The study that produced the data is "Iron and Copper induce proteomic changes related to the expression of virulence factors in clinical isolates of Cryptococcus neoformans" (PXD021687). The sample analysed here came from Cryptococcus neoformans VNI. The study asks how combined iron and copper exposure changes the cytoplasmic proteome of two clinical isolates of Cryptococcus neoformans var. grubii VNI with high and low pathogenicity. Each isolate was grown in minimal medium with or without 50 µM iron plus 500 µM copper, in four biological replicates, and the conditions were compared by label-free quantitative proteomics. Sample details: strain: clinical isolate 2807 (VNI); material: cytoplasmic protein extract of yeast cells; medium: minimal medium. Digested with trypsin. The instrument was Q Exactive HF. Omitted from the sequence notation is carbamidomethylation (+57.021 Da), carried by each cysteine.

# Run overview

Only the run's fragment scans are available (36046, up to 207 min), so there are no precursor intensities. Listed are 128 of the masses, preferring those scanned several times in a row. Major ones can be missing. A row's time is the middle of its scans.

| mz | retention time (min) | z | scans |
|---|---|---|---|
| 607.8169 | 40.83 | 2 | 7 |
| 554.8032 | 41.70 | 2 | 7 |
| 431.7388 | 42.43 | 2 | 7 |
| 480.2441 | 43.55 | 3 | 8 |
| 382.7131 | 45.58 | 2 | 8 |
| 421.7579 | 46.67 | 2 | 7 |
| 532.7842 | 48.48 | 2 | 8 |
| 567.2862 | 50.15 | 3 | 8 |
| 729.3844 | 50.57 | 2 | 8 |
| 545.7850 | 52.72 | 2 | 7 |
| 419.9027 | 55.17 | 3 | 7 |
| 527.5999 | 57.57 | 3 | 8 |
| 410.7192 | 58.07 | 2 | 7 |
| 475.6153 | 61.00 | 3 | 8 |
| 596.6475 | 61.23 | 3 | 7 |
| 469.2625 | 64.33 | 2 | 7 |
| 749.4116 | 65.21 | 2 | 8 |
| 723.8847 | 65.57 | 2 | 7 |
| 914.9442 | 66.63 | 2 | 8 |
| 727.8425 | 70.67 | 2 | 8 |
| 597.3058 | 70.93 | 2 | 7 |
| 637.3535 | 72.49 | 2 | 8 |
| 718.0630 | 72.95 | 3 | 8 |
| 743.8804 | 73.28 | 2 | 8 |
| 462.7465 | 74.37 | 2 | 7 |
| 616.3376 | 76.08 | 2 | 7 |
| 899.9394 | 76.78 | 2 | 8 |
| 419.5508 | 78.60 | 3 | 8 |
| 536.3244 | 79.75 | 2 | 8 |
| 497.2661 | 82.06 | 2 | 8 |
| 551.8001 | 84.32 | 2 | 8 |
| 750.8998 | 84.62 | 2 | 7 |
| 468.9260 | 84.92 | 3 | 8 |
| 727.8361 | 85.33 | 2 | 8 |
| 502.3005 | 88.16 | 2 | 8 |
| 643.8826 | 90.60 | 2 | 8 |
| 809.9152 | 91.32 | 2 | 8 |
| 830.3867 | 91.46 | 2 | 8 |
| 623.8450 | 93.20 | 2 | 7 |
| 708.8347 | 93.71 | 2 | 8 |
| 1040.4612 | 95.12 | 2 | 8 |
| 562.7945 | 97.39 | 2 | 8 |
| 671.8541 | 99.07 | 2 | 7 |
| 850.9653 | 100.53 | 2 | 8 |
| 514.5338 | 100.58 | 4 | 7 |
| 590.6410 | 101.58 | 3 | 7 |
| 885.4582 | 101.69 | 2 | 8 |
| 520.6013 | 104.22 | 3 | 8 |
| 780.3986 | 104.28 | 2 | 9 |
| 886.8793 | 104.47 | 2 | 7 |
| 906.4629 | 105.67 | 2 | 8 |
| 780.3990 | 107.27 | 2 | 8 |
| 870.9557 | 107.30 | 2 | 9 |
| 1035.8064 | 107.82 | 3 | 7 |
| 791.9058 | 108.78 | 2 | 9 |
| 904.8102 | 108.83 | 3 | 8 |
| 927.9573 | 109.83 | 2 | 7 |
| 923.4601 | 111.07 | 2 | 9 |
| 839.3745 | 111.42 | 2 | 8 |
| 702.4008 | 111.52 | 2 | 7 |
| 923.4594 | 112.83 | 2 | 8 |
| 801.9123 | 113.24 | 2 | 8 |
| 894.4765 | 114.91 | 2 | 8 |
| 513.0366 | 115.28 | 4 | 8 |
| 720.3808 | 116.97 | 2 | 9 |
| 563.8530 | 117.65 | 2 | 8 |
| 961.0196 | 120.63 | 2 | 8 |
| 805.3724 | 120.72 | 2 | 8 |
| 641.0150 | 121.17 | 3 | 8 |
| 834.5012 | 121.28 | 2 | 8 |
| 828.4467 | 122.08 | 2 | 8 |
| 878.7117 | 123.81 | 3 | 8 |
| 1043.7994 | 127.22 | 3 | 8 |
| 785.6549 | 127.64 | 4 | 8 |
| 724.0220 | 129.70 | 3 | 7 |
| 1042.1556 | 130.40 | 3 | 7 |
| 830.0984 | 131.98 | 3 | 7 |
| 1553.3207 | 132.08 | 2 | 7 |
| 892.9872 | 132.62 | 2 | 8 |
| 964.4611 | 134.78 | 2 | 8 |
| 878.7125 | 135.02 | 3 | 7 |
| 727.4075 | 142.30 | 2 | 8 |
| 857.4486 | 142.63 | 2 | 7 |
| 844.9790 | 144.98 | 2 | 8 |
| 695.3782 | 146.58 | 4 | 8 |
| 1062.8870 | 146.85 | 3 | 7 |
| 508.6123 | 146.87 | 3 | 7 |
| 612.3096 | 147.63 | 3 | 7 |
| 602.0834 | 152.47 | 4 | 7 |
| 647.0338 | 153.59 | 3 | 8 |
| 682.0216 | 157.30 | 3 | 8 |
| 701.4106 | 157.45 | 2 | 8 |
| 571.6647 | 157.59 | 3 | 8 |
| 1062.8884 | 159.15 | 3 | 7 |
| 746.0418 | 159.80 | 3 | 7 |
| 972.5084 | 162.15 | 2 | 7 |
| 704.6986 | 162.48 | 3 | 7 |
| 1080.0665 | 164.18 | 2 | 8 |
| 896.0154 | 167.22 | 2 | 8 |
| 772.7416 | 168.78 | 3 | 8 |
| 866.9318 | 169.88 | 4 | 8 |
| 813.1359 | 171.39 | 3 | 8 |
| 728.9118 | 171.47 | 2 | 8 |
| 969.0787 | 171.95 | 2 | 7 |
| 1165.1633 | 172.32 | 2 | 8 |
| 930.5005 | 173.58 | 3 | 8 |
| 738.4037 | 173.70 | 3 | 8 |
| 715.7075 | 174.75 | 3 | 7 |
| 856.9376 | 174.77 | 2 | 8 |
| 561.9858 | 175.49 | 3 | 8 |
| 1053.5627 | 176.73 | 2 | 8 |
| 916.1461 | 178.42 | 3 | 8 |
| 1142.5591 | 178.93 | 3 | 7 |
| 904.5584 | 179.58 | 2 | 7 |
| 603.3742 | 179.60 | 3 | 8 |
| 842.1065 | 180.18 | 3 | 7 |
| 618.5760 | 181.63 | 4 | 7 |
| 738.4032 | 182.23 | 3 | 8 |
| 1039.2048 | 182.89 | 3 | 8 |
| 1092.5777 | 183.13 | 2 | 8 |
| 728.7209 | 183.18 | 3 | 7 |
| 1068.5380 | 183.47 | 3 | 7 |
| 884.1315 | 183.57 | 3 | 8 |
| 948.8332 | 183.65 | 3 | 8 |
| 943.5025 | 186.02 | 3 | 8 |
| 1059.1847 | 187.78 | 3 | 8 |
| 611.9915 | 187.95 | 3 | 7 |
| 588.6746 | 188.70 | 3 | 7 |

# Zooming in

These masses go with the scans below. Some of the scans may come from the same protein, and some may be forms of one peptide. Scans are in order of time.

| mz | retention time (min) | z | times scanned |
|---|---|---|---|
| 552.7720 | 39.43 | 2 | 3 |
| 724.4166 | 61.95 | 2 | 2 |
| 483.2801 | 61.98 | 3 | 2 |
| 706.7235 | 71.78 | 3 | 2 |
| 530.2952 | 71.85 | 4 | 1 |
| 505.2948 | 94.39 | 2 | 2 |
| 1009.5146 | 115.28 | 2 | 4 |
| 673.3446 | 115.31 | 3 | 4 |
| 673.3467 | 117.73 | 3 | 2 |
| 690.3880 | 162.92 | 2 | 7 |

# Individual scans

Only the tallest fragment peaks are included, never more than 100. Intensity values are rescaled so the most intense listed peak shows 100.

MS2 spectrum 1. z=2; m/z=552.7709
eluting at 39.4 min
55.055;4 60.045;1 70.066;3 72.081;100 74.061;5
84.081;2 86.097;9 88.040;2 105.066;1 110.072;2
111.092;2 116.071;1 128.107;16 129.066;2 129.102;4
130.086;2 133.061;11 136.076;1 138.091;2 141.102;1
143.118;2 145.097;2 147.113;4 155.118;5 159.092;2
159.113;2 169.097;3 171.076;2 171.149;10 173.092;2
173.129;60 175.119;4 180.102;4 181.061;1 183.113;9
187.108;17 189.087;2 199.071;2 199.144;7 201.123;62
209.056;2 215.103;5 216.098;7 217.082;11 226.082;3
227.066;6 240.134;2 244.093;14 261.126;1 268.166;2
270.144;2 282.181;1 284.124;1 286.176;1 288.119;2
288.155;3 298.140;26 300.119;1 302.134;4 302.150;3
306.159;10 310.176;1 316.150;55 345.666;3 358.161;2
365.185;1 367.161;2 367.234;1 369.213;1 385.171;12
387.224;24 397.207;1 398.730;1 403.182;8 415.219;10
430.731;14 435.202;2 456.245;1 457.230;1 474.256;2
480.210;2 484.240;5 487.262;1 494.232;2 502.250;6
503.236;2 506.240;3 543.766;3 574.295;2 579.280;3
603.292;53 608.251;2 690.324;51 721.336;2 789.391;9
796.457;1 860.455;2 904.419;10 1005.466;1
ID: VTDVSPAEMR (0.99)
Protein: Fatty acid synthase subunit beta, fungi type (CNAG_02099, J9VVH4)
Peak annotations: [(60.045, "immonium S"), (70.066, "immonium P"), (72.081, "immonium V"), (74.061, "immonium T"), (88.040, "immonium D"), (141.102, "PA-CO internal"), (159.113, "VS-CO internal"), (169.097, "PA internal"), (173.129, "a2"), (175.119, "y1"), (183.113, "b2-H2O"), (187.108, "VS internal"), (189.087, "TD-CO internal"), (199.071, "TD-H2O internal"), (201.123, "b2"), (215.103, "DV internal"), (217.082, "TD internal"), (284.124, "DVS-H2O internal"), (288.155, "a3"), (298.140, "b3-H2O"), (302.134, "DVS internal"), (302.150, "y5 2+"), (306.159, "y2"), (316.150, "b3"), (345.666, "y6 2+"), (385.171, "SPAE internal"), (387.224, "a4"), (397.207, "b4-H2O"), (403.182, "TDVS internal"), (415.219, "b4"), (435.202, "y3"), (474.256, "a5"), (484.240, "b5-H2O"), (494.232, "y9-H2O 2+"), (502.250, "b5"), (503.236, "y9 2+"), (506.240, "y4"), (543.766, "prec-H2O 2+"), (603.292, "y5"), (690.324, "y6"), (789.391, "y7"), (904.419, "y8"), (1005.466, "y9")]

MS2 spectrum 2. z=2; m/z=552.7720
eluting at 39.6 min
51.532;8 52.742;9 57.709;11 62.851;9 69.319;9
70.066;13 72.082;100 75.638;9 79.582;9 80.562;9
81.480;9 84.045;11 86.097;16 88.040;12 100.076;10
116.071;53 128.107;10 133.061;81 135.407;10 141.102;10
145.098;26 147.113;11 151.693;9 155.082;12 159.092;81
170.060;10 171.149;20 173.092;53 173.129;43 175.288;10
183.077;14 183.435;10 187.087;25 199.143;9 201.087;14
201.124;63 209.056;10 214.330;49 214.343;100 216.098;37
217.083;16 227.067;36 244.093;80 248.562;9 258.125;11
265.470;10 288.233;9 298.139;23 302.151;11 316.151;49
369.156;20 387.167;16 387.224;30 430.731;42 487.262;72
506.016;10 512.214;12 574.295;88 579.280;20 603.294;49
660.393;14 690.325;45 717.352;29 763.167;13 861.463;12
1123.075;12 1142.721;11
The same precursor as scan 1 and at about the same time. Shared peaks include that scan's b2, b3, y5, y5 2+ and y6.
ID: VTDVSPAEMR (0.90)
Protein: Fatty acid synthase subunit beta, fungi type (CNAG_02099, J9VVH4)
Peak annotations: [(70.066, "immonium P"), (72.082, "immonium V"), (84.045, "immonium E-H2O"), (88.040, "immonium D"), (173.129, "a2"), (201.124, "b2"), (298.139, "b3-H2O"), (302.151, "y5 2+"), (316.151, "b3"), (603.294, "y5"), (690.325, "y6")]

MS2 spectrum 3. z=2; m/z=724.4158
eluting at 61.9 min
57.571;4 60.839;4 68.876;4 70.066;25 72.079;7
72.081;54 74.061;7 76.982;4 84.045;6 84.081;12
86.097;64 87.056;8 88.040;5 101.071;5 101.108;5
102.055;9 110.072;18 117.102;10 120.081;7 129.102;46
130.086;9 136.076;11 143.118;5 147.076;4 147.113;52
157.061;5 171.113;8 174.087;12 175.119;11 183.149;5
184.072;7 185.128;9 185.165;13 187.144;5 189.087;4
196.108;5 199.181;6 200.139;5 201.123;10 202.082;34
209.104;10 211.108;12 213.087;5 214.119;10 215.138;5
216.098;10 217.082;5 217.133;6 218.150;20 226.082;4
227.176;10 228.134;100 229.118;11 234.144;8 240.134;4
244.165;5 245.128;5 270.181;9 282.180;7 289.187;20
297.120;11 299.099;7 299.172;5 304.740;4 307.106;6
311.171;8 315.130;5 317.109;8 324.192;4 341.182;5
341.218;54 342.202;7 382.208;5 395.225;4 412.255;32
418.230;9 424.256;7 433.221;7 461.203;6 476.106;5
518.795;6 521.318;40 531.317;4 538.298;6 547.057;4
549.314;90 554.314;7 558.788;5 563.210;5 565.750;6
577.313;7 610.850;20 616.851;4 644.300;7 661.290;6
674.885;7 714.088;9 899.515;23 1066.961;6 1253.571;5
ID: VQIAHPSALLEAAK (0.99)
Protein: Fatty acid synthase subunit beta, fungi type (CNAG_02099, J9VVH4)
Peak annotations: [(70.066, "immonium P"), (72.081, "immonium V"), (84.045, "immonium E-H2O"), (84.081, "immonium K-NH3"), (86.097, "immonium L/I"), (101.071, "immonium Q"), (101.108, "immonium K"), (102.055, "immonium E"), (110.072, "immonium H"), (129.102, "y1-H2O"), (130.086, "y1-NH3"), (147.113, "y1"), (185.128, "IA internal"), (199.181, "LL-CO internal"), (200.139, "a2"), (201.123, "y2-NH3"), (209.104, "AH internal"), (211.108, "b2-NH3"), (218.150, "y2"), (227.176, "LL internal"), (228.134, "b2"), (289.187, "y3"), (324.192, "b3-NH3"), (341.218, "b3"), (395.225, "b4-NH3"), (412.255, "b4"), (418.230, "y4"), (518.795, "y10 2+"), (521.318, "a5"), (531.317, "y5"), (549.314, "b5"), (554.314, "y11 2+"), (610.850, "y12 2+"), (674.885, "y13 2+"), (899.515, "y9")]

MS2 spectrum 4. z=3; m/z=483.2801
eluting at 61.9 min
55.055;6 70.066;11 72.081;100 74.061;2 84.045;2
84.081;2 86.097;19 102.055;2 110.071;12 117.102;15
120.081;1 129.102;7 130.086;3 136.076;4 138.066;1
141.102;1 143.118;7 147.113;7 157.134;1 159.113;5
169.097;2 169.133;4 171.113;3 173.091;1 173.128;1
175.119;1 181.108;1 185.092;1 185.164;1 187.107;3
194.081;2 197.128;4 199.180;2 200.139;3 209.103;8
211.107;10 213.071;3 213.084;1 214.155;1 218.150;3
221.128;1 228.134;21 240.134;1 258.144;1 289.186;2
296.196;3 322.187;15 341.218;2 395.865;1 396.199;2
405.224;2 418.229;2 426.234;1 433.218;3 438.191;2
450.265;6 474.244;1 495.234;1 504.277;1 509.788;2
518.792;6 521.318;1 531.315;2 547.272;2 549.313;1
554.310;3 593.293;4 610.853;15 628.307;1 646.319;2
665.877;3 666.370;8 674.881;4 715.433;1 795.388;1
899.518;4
The same neutral mass as scan 3, at another charge and at about the same time. Shared peaks include that scan's y3, y4, y5, y9, y10 2+, y11 2+, y12 2+ and y13 2+.
ID: VQIAHPSALLEAAK (0.99)
Protein: Fatty acid synthase subunit beta, fungi type (CNAG_02099, J9VVH4)
Peak annotations: [(70.066, "immonium P"), (72.081, "immonium V"), (74.061, "y1 2+"), (84.045, "immonium E-H2O"), (84.081, "immonium K-NH3"), (86.097, "immonium L/I"), (102.055, "immonium E"), (110.071, "immonium H"), (129.102, "y1-H2O"), (130.086, "y1-NH3"), (147.113, "y1"), (181.108, "AH-CO internal"), (185.092, "PS internal"), (200.139, "a2"), (209.103, "AH internal"), (211.107, "b2-NH3"), (218.150, "y2"), (228.134, "b2"), (289.186, "y3"), (322.187, "IAH internal"), (341.218, "b3"), (418.229, "y4"), (450.265, "y9 2+"), (509.788, "y10-H2O 2+"), (518.792, "y10 2+"), (521.318, "a5"), (531.315, "y5"), (549.313, "b5"), (554.310, "y11 2+"), (610.853, "y12 2+"), (665.877, "y13-H2O 2+"), (666.370, "y13-NH3 2+"), (674.881, "y13 2+"), (715.433, "y7"), (899.518, "y9")]

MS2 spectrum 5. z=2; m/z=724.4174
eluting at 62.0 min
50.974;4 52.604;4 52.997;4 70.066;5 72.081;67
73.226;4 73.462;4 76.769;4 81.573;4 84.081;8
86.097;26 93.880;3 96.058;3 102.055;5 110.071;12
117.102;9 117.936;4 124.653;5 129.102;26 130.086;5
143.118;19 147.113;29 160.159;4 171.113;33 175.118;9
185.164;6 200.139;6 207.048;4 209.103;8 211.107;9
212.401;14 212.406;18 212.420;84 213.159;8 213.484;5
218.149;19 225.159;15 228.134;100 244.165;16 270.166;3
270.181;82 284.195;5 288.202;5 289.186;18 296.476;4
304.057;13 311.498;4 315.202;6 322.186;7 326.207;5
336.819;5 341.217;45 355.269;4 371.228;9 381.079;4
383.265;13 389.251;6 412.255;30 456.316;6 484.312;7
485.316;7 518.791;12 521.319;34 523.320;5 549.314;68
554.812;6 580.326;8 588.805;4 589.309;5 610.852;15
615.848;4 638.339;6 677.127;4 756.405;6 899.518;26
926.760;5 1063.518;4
Same neutral mass as scan 4, in a different charge state and at about the same time. The peaks in common include that scan's b3, b5, y1, y2, y3, y9, y10 2+ and y12 2+.
ID: VQIAHPSALLEAAK (0.99)
Protein: Fatty acid synthase subunit beta, fungi type (CNAG_02099, J9VVH4)
Peak annotations: [(70.066, "immonium P"), (72.081, "immonium V"), (84.081, "immonium K-NH3"), (86.097, "immonium L/I"), (102.055, "immonium E"), (110.071, "immonium H"), (129.102, "y1-H2O"), (130.086, "y1-NH3"), (147.113, "y1"), (200.139, "a2"), (209.103, "AH internal"), (211.107, "b2-NH3"), (218.149, "y2"), (228.134, "b2"), (289.186, "y3"), (322.186, "IAH internal"), (341.217, "b3"), (412.255, "b4"), (518.791, "y10 2+"), (521.319, "a5"), (549.314, "b5"), (580.326, "b11 2+"), (610.852, "y12 2+"), (615.848, "b12 2+"), (899.518, "y9")]
Likely interfering peptide: GIVLTGGNQDTTLR (2+), giving b2 171.113, y1 175.118, b3 270.181, y2 288.202, b4 383.265, y3 389.251, b5 484.312

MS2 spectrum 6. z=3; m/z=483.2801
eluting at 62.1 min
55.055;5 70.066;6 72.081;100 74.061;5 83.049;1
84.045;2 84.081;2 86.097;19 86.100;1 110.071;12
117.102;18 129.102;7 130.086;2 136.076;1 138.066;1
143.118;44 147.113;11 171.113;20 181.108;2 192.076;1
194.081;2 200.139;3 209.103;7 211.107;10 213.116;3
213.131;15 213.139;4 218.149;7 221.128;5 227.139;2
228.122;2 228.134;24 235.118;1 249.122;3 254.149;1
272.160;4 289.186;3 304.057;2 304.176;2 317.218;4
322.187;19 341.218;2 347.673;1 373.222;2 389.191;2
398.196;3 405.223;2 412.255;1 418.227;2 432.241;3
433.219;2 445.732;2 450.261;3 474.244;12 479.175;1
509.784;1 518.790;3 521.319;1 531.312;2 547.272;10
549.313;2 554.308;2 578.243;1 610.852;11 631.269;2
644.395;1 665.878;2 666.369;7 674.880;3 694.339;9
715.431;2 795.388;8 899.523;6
Same precursor as scan 4 and at about the same time. Recurring here: scan 4's y5, y7, y9, y9 2+, y10 2+, y11 2+, y12 2+ and y13 2+.
ID: VQIAHPSALLEAAK (0.99)
Protein: Fatty acid synthase subunit beta, fungi type (CNAG_02099, J9VVH4)
Peak annotations: [(70.066, "immonium P"), (72.081, "immonium V"), (74.061, "y1 2+"), (84.045, "immonium E-H2O"), (84.081, "immonium K-NH3"), (86.097, "immonium L/I"), (110.071, "immonium H"), (129.102, "y1-H2O"), (130.086, "y1-NH3"), (147.113, "y1"), (181.108, "AH-CO internal"), (200.139, "a2"), (209.103, "AH internal"), (211.107, "b2-NH3"), (218.149, "y2"), (228.134, "b2"), (235.118, "HP internal"), (272.160, "y3-NH3"), (289.186, "y3"), (322.187, "IAH internal"), (341.218, "b3"), (412.255, "b4"), (418.227, "y4"), (450.261, "y9 2+"), (509.784, "y10-H2O 2+"), (518.790, "y10 2+"), (521.319, "a5"), (531.312, "y5"), (549.313, "b5"), (554.308, "y11 2+"), (610.852, "y12 2+"), (644.395, "y6"), (665.878, "y13-H2O 2+"), (666.369, "y13-NH3 2+"), (674.880, "y13 2+"), (715.431, "y7"), (899.523, "y9")]

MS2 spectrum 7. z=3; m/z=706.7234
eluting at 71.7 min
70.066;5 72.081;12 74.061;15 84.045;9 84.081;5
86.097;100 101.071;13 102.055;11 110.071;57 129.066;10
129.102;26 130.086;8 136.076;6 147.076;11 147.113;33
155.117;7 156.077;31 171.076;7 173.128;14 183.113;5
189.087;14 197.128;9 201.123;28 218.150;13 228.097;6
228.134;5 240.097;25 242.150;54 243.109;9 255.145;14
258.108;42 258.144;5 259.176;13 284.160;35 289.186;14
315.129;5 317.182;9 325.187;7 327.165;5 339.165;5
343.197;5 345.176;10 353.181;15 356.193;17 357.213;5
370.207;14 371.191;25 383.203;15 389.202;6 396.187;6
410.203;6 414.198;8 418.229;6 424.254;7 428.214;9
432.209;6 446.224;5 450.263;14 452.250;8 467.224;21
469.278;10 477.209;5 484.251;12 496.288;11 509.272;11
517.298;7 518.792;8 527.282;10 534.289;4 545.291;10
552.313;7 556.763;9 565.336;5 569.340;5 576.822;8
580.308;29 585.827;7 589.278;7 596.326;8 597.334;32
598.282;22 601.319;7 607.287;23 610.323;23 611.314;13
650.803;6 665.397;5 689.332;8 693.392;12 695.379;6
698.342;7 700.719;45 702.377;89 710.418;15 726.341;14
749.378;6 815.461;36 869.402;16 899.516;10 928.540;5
Compared with scan 5, the neutral mass is about 670.33 Da heavier. Recurring here: scan 5's y1, y2, y3, y9 and y10 2+.
ID: EQLGDKVQIAHPSALLEAAK (0.99)
Protein: Fatty acid synthase subunit beta, fungi type (CNAG_02099, J9VVH4)
Peak annotations: [(70.066, "immonium P"), (72.081, "immonium V"), (74.061, "y1 2+"), (84.045, "immonium E-H2O"), (84.081, "immonium K-NH3"), (86.097, "immonium L/I"), (101.071, "immonium Q"), (102.055, "a1"), (110.071, "immonium H"), (129.102, "y1-H2O"), (130.086, "y1-NH3"), (147.113, "y1"), (201.123, "y2-NH3"), (218.150, "y2"), (228.134, "VQ internal"), (240.097, "b2-H2O"), (242.150, "QL internal"), (258.108, "b2"), (289.186, "y3"), (327.165, "b6-H2O 2+"), (343.197, "a3"), (353.181, "b3-H2O"), (371.191, "b3"), (410.203, "b4-H2O"), (414.198, "QLGD internal"), (418.229, "y4"), (428.214, "b4"), (450.263, "y9 2+"), (518.792, "y10 2+"), (601.319, "b11-H2O 2+"), (610.323, "b11 2+"), (700.719, "prec-H2O 3+"), (899.516, "y9")]

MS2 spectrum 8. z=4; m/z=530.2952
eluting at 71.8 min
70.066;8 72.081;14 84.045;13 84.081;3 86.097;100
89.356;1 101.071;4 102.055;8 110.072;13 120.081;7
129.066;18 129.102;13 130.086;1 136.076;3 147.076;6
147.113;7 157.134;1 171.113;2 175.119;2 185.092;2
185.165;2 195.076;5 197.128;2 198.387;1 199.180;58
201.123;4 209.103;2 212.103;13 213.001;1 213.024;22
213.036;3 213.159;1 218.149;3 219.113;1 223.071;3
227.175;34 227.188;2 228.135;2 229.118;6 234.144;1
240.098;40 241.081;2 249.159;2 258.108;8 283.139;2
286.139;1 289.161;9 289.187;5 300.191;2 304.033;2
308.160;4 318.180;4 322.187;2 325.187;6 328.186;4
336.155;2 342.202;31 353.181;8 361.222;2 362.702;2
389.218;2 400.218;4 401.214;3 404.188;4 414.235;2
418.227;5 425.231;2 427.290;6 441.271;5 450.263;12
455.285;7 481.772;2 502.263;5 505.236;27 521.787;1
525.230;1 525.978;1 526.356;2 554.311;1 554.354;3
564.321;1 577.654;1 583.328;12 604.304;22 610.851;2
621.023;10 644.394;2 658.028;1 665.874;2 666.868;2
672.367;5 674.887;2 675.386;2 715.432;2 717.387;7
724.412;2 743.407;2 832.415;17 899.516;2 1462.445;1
The same neutral mass as scan 7, at another charge and at about the same time. Shared peaks include that scan's b2, y1, y2, y3, y4, y9 and y9 2+.
ID: EQLGDKVQIAHPSALLEAAK (0.99)
Protein: Fatty acid synthase subunit beta, fungi type (CNAG_02099, J9VVH4)
Peak annotations: [(70.066, "immonium P"), (72.081, "immonium V"), (84.045, "immonium E-H2O"), (84.081, "immonium K-NH3"), (86.097, "immonium L/I"), (101.071, "immonium Q"), (102.055, "a1"), (110.072, "immonium H"), (129.102, "y1-H2O"), (130.086, "y1-NH3"), (147.113, "y1"), (201.123, "y2-NH3"), (218.149, "y2"), (240.098, "b2-H2O"), (241.081, "b2-NH3"), (258.108, "b2"), (286.139, "LGD internal"), (289.187, "y3"), (322.187, "IAH internal"), (353.181, "b3-H2O"), (400.218, "y4-H2O"), (414.235, "LGDK internal"), (418.227, "y4"), (450.263, "y9 2+"), (525.230, "b5-H2O"), (525.978, "y15 3+"), (554.311, "y11 2+"), (564.321, "y16 3+"), (583.328, "y17 3+"), (610.851, "y12 2+"), (621.023, "y18 3+"), (644.394, "y6"), (658.028, "b19 3+"), (665.874, "y13-H2O 2+"), (674.887, "y13 2+"), (675.386, "y13 2+ M+1"), (715.432, "y7"), (724.412, "y14 2+"), (899.516, "y9")]
Likely interfering peptide: LLDLVTDNR (2+), giving y1 175.119, b2 227.175, y2 289.161, b3 342.202, y3 404.188, b4 455.285, y4 505.236, b5 554.354, y5 604.304, y6 717.387, y7 832.415

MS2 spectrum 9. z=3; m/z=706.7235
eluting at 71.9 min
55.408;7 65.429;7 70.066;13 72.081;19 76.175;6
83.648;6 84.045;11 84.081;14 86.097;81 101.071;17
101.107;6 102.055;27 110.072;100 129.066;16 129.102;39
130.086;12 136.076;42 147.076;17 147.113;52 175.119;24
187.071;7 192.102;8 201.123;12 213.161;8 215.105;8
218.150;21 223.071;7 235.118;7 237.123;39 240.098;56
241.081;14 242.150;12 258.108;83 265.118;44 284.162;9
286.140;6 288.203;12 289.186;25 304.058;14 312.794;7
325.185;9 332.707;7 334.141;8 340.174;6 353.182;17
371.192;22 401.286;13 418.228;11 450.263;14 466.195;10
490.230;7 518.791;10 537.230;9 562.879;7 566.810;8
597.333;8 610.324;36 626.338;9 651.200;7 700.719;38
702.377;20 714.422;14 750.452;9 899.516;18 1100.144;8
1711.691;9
The same precursor as scan 7 and at about the same time. Shared peaks include scan 7's b11 2+, y1, y2, y3, y4, y9, y9 2+ and y10 2+.
ID: EQLGDKVQIAHPSALLEAAK (0.90)
Protein: Fatty acid synthase subunit beta, fungi type (CNAG_02099, J9VVH4)
Peak annotations: [(70.066, "immonium P"), (72.081, "immonium V"), (84.045, "immonium E-H2O"), (84.081, "immonium K-NH3"), (86.097, "immonium L/I"), (101.071, "immonium Q"), (101.107, "immonium K"), (102.055, "a1"), (110.072, "immonium H"), (129.102, "y1-H2O"), (130.086, "y1-NH3"), (147.113, "y1"), (201.123, "y2-NH3"), (218.150, "y2"), (235.118, "HP internal"), (240.098, "b2-H2O"), (241.081, "b2-NH3"), (242.150, "QL internal"), (258.108, "b2"), (286.140, "LGD internal"), (289.186, "y3"), (353.182, "b3-H2O"), (371.192, "b3"), (418.228, "y4"), (450.263, "y9 2+"), (518.791, "y10 2+"), (610.324, "b11 2+"), (700.719, "prec-H2O 3+"), (899.516, "y9")]

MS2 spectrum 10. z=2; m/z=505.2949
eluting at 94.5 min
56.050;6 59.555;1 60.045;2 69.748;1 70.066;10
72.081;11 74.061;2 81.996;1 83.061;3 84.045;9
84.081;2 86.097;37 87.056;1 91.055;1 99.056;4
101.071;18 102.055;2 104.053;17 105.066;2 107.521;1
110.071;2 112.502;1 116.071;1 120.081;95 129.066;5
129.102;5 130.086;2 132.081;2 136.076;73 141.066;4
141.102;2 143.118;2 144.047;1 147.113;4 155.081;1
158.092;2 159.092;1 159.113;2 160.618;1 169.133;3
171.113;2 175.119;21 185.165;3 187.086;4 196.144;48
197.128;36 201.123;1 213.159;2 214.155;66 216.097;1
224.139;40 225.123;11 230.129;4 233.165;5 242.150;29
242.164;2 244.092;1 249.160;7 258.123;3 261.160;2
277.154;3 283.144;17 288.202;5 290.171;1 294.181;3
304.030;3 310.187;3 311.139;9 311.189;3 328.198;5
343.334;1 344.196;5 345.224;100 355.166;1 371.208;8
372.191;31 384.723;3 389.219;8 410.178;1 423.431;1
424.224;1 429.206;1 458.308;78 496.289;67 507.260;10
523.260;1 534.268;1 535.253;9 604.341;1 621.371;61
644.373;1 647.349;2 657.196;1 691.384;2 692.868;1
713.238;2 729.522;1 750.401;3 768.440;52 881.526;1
ID: QLFYIGLR (0.99)
Protein: Fatty acid synthase subunit beta, fungi type (CNAG_02099, J9VVH4)
Peak annotations: [(84.045, "immonium Q-NH3"), (86.097, "immonium L/I"), (101.071, "a1"), (120.081, "immonium F"), (136.076, "immonium Y"), (143.118, "IG-CO internal"), (158.092, "y1-NH3"), (171.113, "IG internal"), (175.119, "y1"), (214.155, "a2"), (224.139, "b2-H2O"), (225.123, "b2-NH3"), (233.165, "LF-CO internal"), (242.150, "b2"), (249.160, "YI-CO internal"), (261.160, "LF internal"), (277.154, "YI internal"), (283.144, "FY-CO internal"), (288.202, "y2"), (311.139, "FY internal"), (311.189, "y5 2+"), (328.198, "y3-NH3"), (345.224, "y3"), (371.208, "b3-H2O"), (372.191, "b3-NH3"), (384.723, "y6 2+"), (389.219, "b3"), (424.224, "LFY internal"), (458.308, "y4"), (496.289, "prec-H2O 2+"), (534.268, "b4-H2O"), (535.253, "b4-NH3"), (604.341, "y5-NH3"), (621.371, "y5"), (647.349, "b5-H2O"), (768.440, "y6"), (881.526, "y7")]

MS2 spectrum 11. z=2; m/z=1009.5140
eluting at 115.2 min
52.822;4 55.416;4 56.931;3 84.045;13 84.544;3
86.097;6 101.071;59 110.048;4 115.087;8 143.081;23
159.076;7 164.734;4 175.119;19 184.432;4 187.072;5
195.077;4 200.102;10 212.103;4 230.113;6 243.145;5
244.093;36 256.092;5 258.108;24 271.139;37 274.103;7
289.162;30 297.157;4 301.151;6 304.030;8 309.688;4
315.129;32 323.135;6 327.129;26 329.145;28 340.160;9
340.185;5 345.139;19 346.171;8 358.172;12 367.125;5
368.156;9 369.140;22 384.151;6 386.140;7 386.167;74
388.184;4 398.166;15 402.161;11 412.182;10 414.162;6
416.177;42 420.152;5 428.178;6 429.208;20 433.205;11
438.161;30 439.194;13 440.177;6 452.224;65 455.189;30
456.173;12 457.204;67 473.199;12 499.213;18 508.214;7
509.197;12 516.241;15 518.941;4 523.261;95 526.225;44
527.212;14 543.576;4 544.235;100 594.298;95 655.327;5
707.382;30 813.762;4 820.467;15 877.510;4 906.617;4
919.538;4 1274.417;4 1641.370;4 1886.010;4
ID: AAQDASPELSEVLLAAYNR (0.99)
Protein: Fatty acid synthase subunit beta, fungi type (CNAG_02099, J9VVH4)
Peak annotations: [(84.045, "immonium E-H2O"), (86.097, "immonium L/I"), (101.071, "immonium Q"), (115.087, "a2"), (143.081, "b2"), (159.076, "AS internal"), (175.119, "y1"), (187.072, "DA internal"), (200.102, "AQ internal"), (243.145, "a3"), (244.093, "QD internal"), (256.092, "DAS-H2O internal"), (271.139, "b3"), (274.103, "DAS internal"), (289.162, "y2"), (315.129, "AQD internal"), (340.185, "PEL internal"), (358.172, "a4"), (368.156, "b4-H2O"), (369.140, "b4-NH3"), (386.167, "b4"), (402.161, "QDAS internal"), (429.208, "a5"), (439.194, "b5-H2O"), (440.177, "b5-NH3"), (452.224, "y3"), (457.204, "b5"), (516.241, "a6"), (523.261, "y4"), (526.225, "b6-H2O"), (527.212, "b6-NH3"), (544.235, "b6"), (594.298, "y5"), (655.327, "PELSEV internal"), (707.382, "y6"), (820.467, "y7"), (919.538, "y8")]

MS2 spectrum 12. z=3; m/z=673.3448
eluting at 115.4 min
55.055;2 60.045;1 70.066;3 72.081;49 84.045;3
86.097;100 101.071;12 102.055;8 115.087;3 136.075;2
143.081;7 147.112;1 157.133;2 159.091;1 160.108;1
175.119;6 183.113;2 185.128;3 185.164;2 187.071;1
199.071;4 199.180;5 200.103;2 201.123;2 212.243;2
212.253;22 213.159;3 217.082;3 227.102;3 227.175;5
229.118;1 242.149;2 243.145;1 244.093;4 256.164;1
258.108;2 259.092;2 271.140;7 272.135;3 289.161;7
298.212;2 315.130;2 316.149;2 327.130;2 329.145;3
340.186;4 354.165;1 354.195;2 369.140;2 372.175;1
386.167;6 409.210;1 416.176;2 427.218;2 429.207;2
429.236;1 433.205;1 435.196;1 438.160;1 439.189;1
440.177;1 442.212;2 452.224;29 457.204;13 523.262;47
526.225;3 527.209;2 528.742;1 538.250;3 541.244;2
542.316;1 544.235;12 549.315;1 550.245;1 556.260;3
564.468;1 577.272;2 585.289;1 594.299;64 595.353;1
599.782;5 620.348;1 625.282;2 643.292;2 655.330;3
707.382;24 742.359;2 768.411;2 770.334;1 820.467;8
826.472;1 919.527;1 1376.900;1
Same neutral mass as scan 11, at another charge and at about the same time. Shared peaks include scan 11's y1, y2, y3, y4, y5, y6, y7 and y8.
ID: AAQDASPELSEVLLAAYNR (0.99)
Protein: Fatty acid synthase subunit beta, fungi type (CNAG_02099, J9VVH4)
Peak annotations: [(60.045, "immonium S"), (70.066, "immonium P"), (72.081, "immonium V"), (84.045, "immonium E-H2O"), (86.097, "immonium L/I"), (101.071, "immonium Q"), (102.055, "immonium E"), (115.087, "a2"), (136.075, "immonium Y"), (143.081, "b2"), (157.133, "LA-CO internal"), (175.119, "y1"), (183.113, "LS-H2O internal"), (185.128, "LA internal"), (185.164, "VL-CO internal"), (187.071, "DA internal"), (199.071, "SE-H2O internal"), (199.180, "LL-CO internal"), (200.103, "AQ internal"), (201.123, "LS internal"), (213.159, "VL internal"), (217.082, "SE internal"), (227.102, "PE internal"), (227.175, "LL internal"), (229.118, "EV internal"), (243.145, "a3"), (244.093, "QD internal"), (256.164, "LAA internal"), (271.140, "b3"), (272.135, "y2-NH3"), (289.161, "y2"), (298.212, "LLA internal"), (315.130, "AQD internal"), (316.149, "SEV internal"), (340.186, "PEL internal"), (354.195, "y6 2+"), (369.140, "b4-NH3"), (386.167, "b4"), (427.218, "SPEL internal"), (429.207, "a5"), (429.236, "LSEV internal"), (435.196, "y3-NH3"), (439.189, "b5-H2O"), (440.177, "b5-NH3"), (452.224, "y3"), (457.204, "b5"), (523.262, "y4"), (526.225, "b6-H2O"), (527.209, "b6-NH3"), (544.235, "b6"), (556.260, "PELSE internal"), (577.272, "y5-NH3"), (594.299, "y5"), (655.330, "PELSEV internal"), (707.382, "y6"), (770.334, "b8"), (820.467, "y7"), (919.527, "y8")]

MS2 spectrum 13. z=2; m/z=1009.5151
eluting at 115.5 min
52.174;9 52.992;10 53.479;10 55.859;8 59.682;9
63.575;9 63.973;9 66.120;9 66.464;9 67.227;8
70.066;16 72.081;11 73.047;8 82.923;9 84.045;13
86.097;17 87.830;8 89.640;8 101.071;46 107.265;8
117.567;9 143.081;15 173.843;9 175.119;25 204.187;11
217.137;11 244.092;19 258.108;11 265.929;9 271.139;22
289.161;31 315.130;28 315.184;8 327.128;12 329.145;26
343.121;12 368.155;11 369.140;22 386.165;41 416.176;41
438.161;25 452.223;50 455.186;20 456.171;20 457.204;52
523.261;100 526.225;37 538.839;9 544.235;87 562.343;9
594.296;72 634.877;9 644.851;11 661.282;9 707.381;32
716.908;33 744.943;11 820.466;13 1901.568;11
Same precursor as scan 11 and at about the same time. The peaks in common include scan 11's b6, y1, y2, y3, y4, y5, y6 and y7.
ID: AAQDASPELSEVLLAAYNR (0.99)
Protein: Fatty acid synthase subunit beta, fungi type (CNAG_02099, J9VVH4)
Peak annotations: [(70.066, "immonium P"), (72.081, "immonium V"), (84.045, "immonium E-H2O"), (86.097, "immonium L/I"), (101.071, "immonium Q"), (143.081, "b2"), (175.119, "y1"), (244.092, "QD internal"), (271.139, "b3"), (289.161, "y2"), (315.130, "AQD internal"), (368.155, "b4-H2O"), (369.140, "b4-NH3"), (386.165, "b4"), (452.223, "y3"), (457.204, "b5"), (523.261, "y4"), (526.225, "b6-H2O"), (544.235, "b6"), (594.296, "y5"), (707.381, "y6"), (820.466, "y7")]

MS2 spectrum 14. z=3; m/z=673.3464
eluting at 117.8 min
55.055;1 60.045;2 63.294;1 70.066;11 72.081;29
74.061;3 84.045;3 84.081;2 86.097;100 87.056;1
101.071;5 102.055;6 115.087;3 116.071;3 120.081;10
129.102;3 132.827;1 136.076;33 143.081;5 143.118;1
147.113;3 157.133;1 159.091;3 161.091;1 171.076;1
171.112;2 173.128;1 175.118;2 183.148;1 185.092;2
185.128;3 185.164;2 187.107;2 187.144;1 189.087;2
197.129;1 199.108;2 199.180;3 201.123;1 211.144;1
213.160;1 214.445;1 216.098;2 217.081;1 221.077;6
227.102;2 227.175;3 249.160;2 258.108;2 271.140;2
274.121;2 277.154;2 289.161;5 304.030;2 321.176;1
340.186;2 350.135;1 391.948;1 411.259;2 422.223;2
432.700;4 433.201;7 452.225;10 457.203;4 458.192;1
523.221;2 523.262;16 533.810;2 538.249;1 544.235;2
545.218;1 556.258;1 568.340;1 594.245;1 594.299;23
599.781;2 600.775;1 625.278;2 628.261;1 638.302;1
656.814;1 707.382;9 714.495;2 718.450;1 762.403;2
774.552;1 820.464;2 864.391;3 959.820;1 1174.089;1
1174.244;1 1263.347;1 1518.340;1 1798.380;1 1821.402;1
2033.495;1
The same neutral mass as scan 13, at another charge, but 2 min later. Shared peaks include that scan's b6, y1, y2, y3, y4, y5, y6 and y7.
ID: AAQDASPELSEVLLAAYNR (0.99)
Protein: Fatty acid synthase subunit beta, fungi type (CNAG_02099, J9VVH4)
Peak annotations: [(60.045, "immonium S"), (70.066, "immonium P"), (72.081, "immonium V"), (84.045, "immonium E-H2O"), (86.097, "immonium L/I"), (87.056, "immonium N"), (101.071, "immonium Q"), (102.055, "immonium E"), (115.087, "a2"), (136.076, "immonium Y"), (143.081, "b2"), (157.133, "LA-CO internal"), (173.128, "LS-CO internal"), (175.118, "y1"), (185.092, "SP internal"), (185.128, "LA internal"), (185.164, "VL-CO internal"), (199.108, "PE-CO internal"), (199.180, "LL-CO internal"), (201.123, "LS internal"), (213.160, "VL internal"), (217.081, "SE internal"), (227.102, "PE internal"), (227.175, "LL internal"), (271.140, "b3"), (289.161, "y2"), (340.186, "PEL internal"), (452.225, "y3"), (457.203, "b5"), (523.262, "y4"), (544.235, "b6"), (556.258, "PELSE internal"), (594.299, "y5"), (707.382, "y6"), (820.464, "y7")]
Likely interfering peptide: TSSPILYILYPESETSSK (3+), giving y1 147.113, b2 189.087, y3 321.176, y4 422.223, y6 638.302, b7 762.403, y8 864.391

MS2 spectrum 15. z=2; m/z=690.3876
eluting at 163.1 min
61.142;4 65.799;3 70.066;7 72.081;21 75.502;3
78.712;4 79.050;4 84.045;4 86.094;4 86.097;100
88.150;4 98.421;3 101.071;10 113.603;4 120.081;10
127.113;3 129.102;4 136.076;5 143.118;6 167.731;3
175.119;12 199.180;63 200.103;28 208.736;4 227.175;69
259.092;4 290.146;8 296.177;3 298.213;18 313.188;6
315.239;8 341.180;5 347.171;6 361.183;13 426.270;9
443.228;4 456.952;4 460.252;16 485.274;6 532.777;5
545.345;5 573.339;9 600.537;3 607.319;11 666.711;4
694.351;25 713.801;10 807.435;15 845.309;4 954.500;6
ID: LLAQFLSFVADR (0.99)
Protein: Fatty acid synthase subunit beta, fungi type (CNAG_02099, J9VVH4)
Peak annotations: [(72.081, "immonium V"), (84.045, "immonium Q-NH3"), (86.097, "immonium L/I"), (101.071, "immonium Q"), (120.081, "immonium F"), (175.119, "y1"), (199.180, "a2"), (200.103, "AQ internal"), (227.175, "b2"), (290.146, "y2"), (298.213, "b3"), (313.188, "LAQ internal"), (347.171, "AQF internal"), (361.183, "y3"), (426.270, "b4"), (443.228, "y4-NH3"), (460.252, "y4"), (532.777, "y9-H2O 2+"), (545.345, "a5"), (573.339, "b5"), (607.319, "y5"), (694.351, "y6"), (807.435, "y7"), (954.500, "y8")]

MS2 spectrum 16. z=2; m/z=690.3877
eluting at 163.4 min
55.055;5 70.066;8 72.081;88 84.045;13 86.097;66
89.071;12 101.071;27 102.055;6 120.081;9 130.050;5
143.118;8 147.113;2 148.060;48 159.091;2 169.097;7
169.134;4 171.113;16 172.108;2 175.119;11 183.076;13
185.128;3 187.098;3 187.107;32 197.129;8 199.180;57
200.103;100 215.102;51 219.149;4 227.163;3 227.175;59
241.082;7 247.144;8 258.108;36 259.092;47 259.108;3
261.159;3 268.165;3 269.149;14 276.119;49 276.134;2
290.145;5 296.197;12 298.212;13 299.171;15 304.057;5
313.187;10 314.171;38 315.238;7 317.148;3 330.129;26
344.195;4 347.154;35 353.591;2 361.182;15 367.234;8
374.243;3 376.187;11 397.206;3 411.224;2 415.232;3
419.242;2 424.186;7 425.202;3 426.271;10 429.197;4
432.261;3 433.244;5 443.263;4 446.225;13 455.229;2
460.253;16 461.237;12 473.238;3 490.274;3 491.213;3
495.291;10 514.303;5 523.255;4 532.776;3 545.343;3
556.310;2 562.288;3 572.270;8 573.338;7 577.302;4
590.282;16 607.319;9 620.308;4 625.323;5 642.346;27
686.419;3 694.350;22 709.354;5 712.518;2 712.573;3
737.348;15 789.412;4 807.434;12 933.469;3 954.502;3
The same precursor as scan 15 and at about the same time. The peaks in common include that scan's y1, y2, y3, y4, y5, y6, y7 and y8.
ID: LLAQFLSFVADR (0.99)
Protein: Fatty acid synthase subunit beta, fungi type (CNAG_02099, J9VVH4)
Peak annotations: [(72.081, "immonium V"), (84.045, "immonium Q-NH3"), (86.097, "immonium L/I"), (101.071, "immonium Q"), (120.081, "immonium F"), (175.119, "y1"), (199.180, "a2"), (227.175, "b2"), (290.145, "y2"), (298.212, "b3"), (313.187, "LAQ internal"), (361.182, "y3"), (426.271, "b4"), (460.253, "y4"), (532.776, "y9-H2O 2+"), (545.343, "a5"), (556.310, "b5-NH3"), (573.338, "b5"), (577.302, "y10 2+"), (607.319, "y5"), (686.419, "b6"), (694.350, "y6"), (807.434, "y7"), (954.502, "y8")]
Likely interfering peptide: DVVFEFPVVAQE (2+), giving y1 148.060, b2 215.102, y2 276.119, b3 314.171, y3 347.154, y4 446.225, b4 461.237, b5 590.282, y6 642.346, b6 737.348, y7 789.412, b8 933.469

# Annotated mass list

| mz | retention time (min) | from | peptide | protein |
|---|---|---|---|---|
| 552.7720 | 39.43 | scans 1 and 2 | VTDVSPAEMR | Fatty acid synthase subunit beta, fungi type (J9VVH4) |
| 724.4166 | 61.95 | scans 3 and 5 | VQIAHPSALLEAAK | Fatty acid synthase subunit beta, fungi type (J9VVH4) |
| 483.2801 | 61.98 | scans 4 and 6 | VQIAHPSALLEAAK | Fatty acid synthase subunit beta, fungi type (J9VVH4) |
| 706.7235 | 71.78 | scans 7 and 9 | EQLGDKVQIAHPSALLEAAK | Fatty acid synthase subunit beta, fungi type (J9VVH4) |
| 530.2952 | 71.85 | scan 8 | EQLGDKVQIAHPSALLEAAK | Fatty acid synthase subunit beta, fungi type (J9VVH4) |
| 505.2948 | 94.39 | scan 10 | QLFYIGLR | Fatty acid synthase subunit beta, fungi type (J9VVH4) |
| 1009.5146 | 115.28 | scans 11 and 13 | AAQDASPELSEVLLAAYNR | Fatty acid synthase subunit beta, fungi type (J9VVH4) |
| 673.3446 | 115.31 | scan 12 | AAQDASPELSEVLLAAYNR | Fatty acid synthase subunit beta, fungi type (J9VVH4) |
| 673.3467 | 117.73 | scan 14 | AAQDASPELSEVLLAAYNR | Fatty acid synthase subunit beta, fungi type (J9VVH4) |
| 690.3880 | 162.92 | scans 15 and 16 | LLAQFLSFVADR | Fatty acid synthase subunit beta, fungi type (J9VVH4) |

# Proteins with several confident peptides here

- Scans 1, 2, 3, 4, 5, 6, 7, 8, 9, 10, 11, 12, 13, 14, 15 and 16: 6 peptides of Fatty acid synthase subunit beta, fungi type (CNAG_02099, J9VVH4). These scans cover residues 76-106, 145-164, 270-279 and 317-324 of its 2514 residues.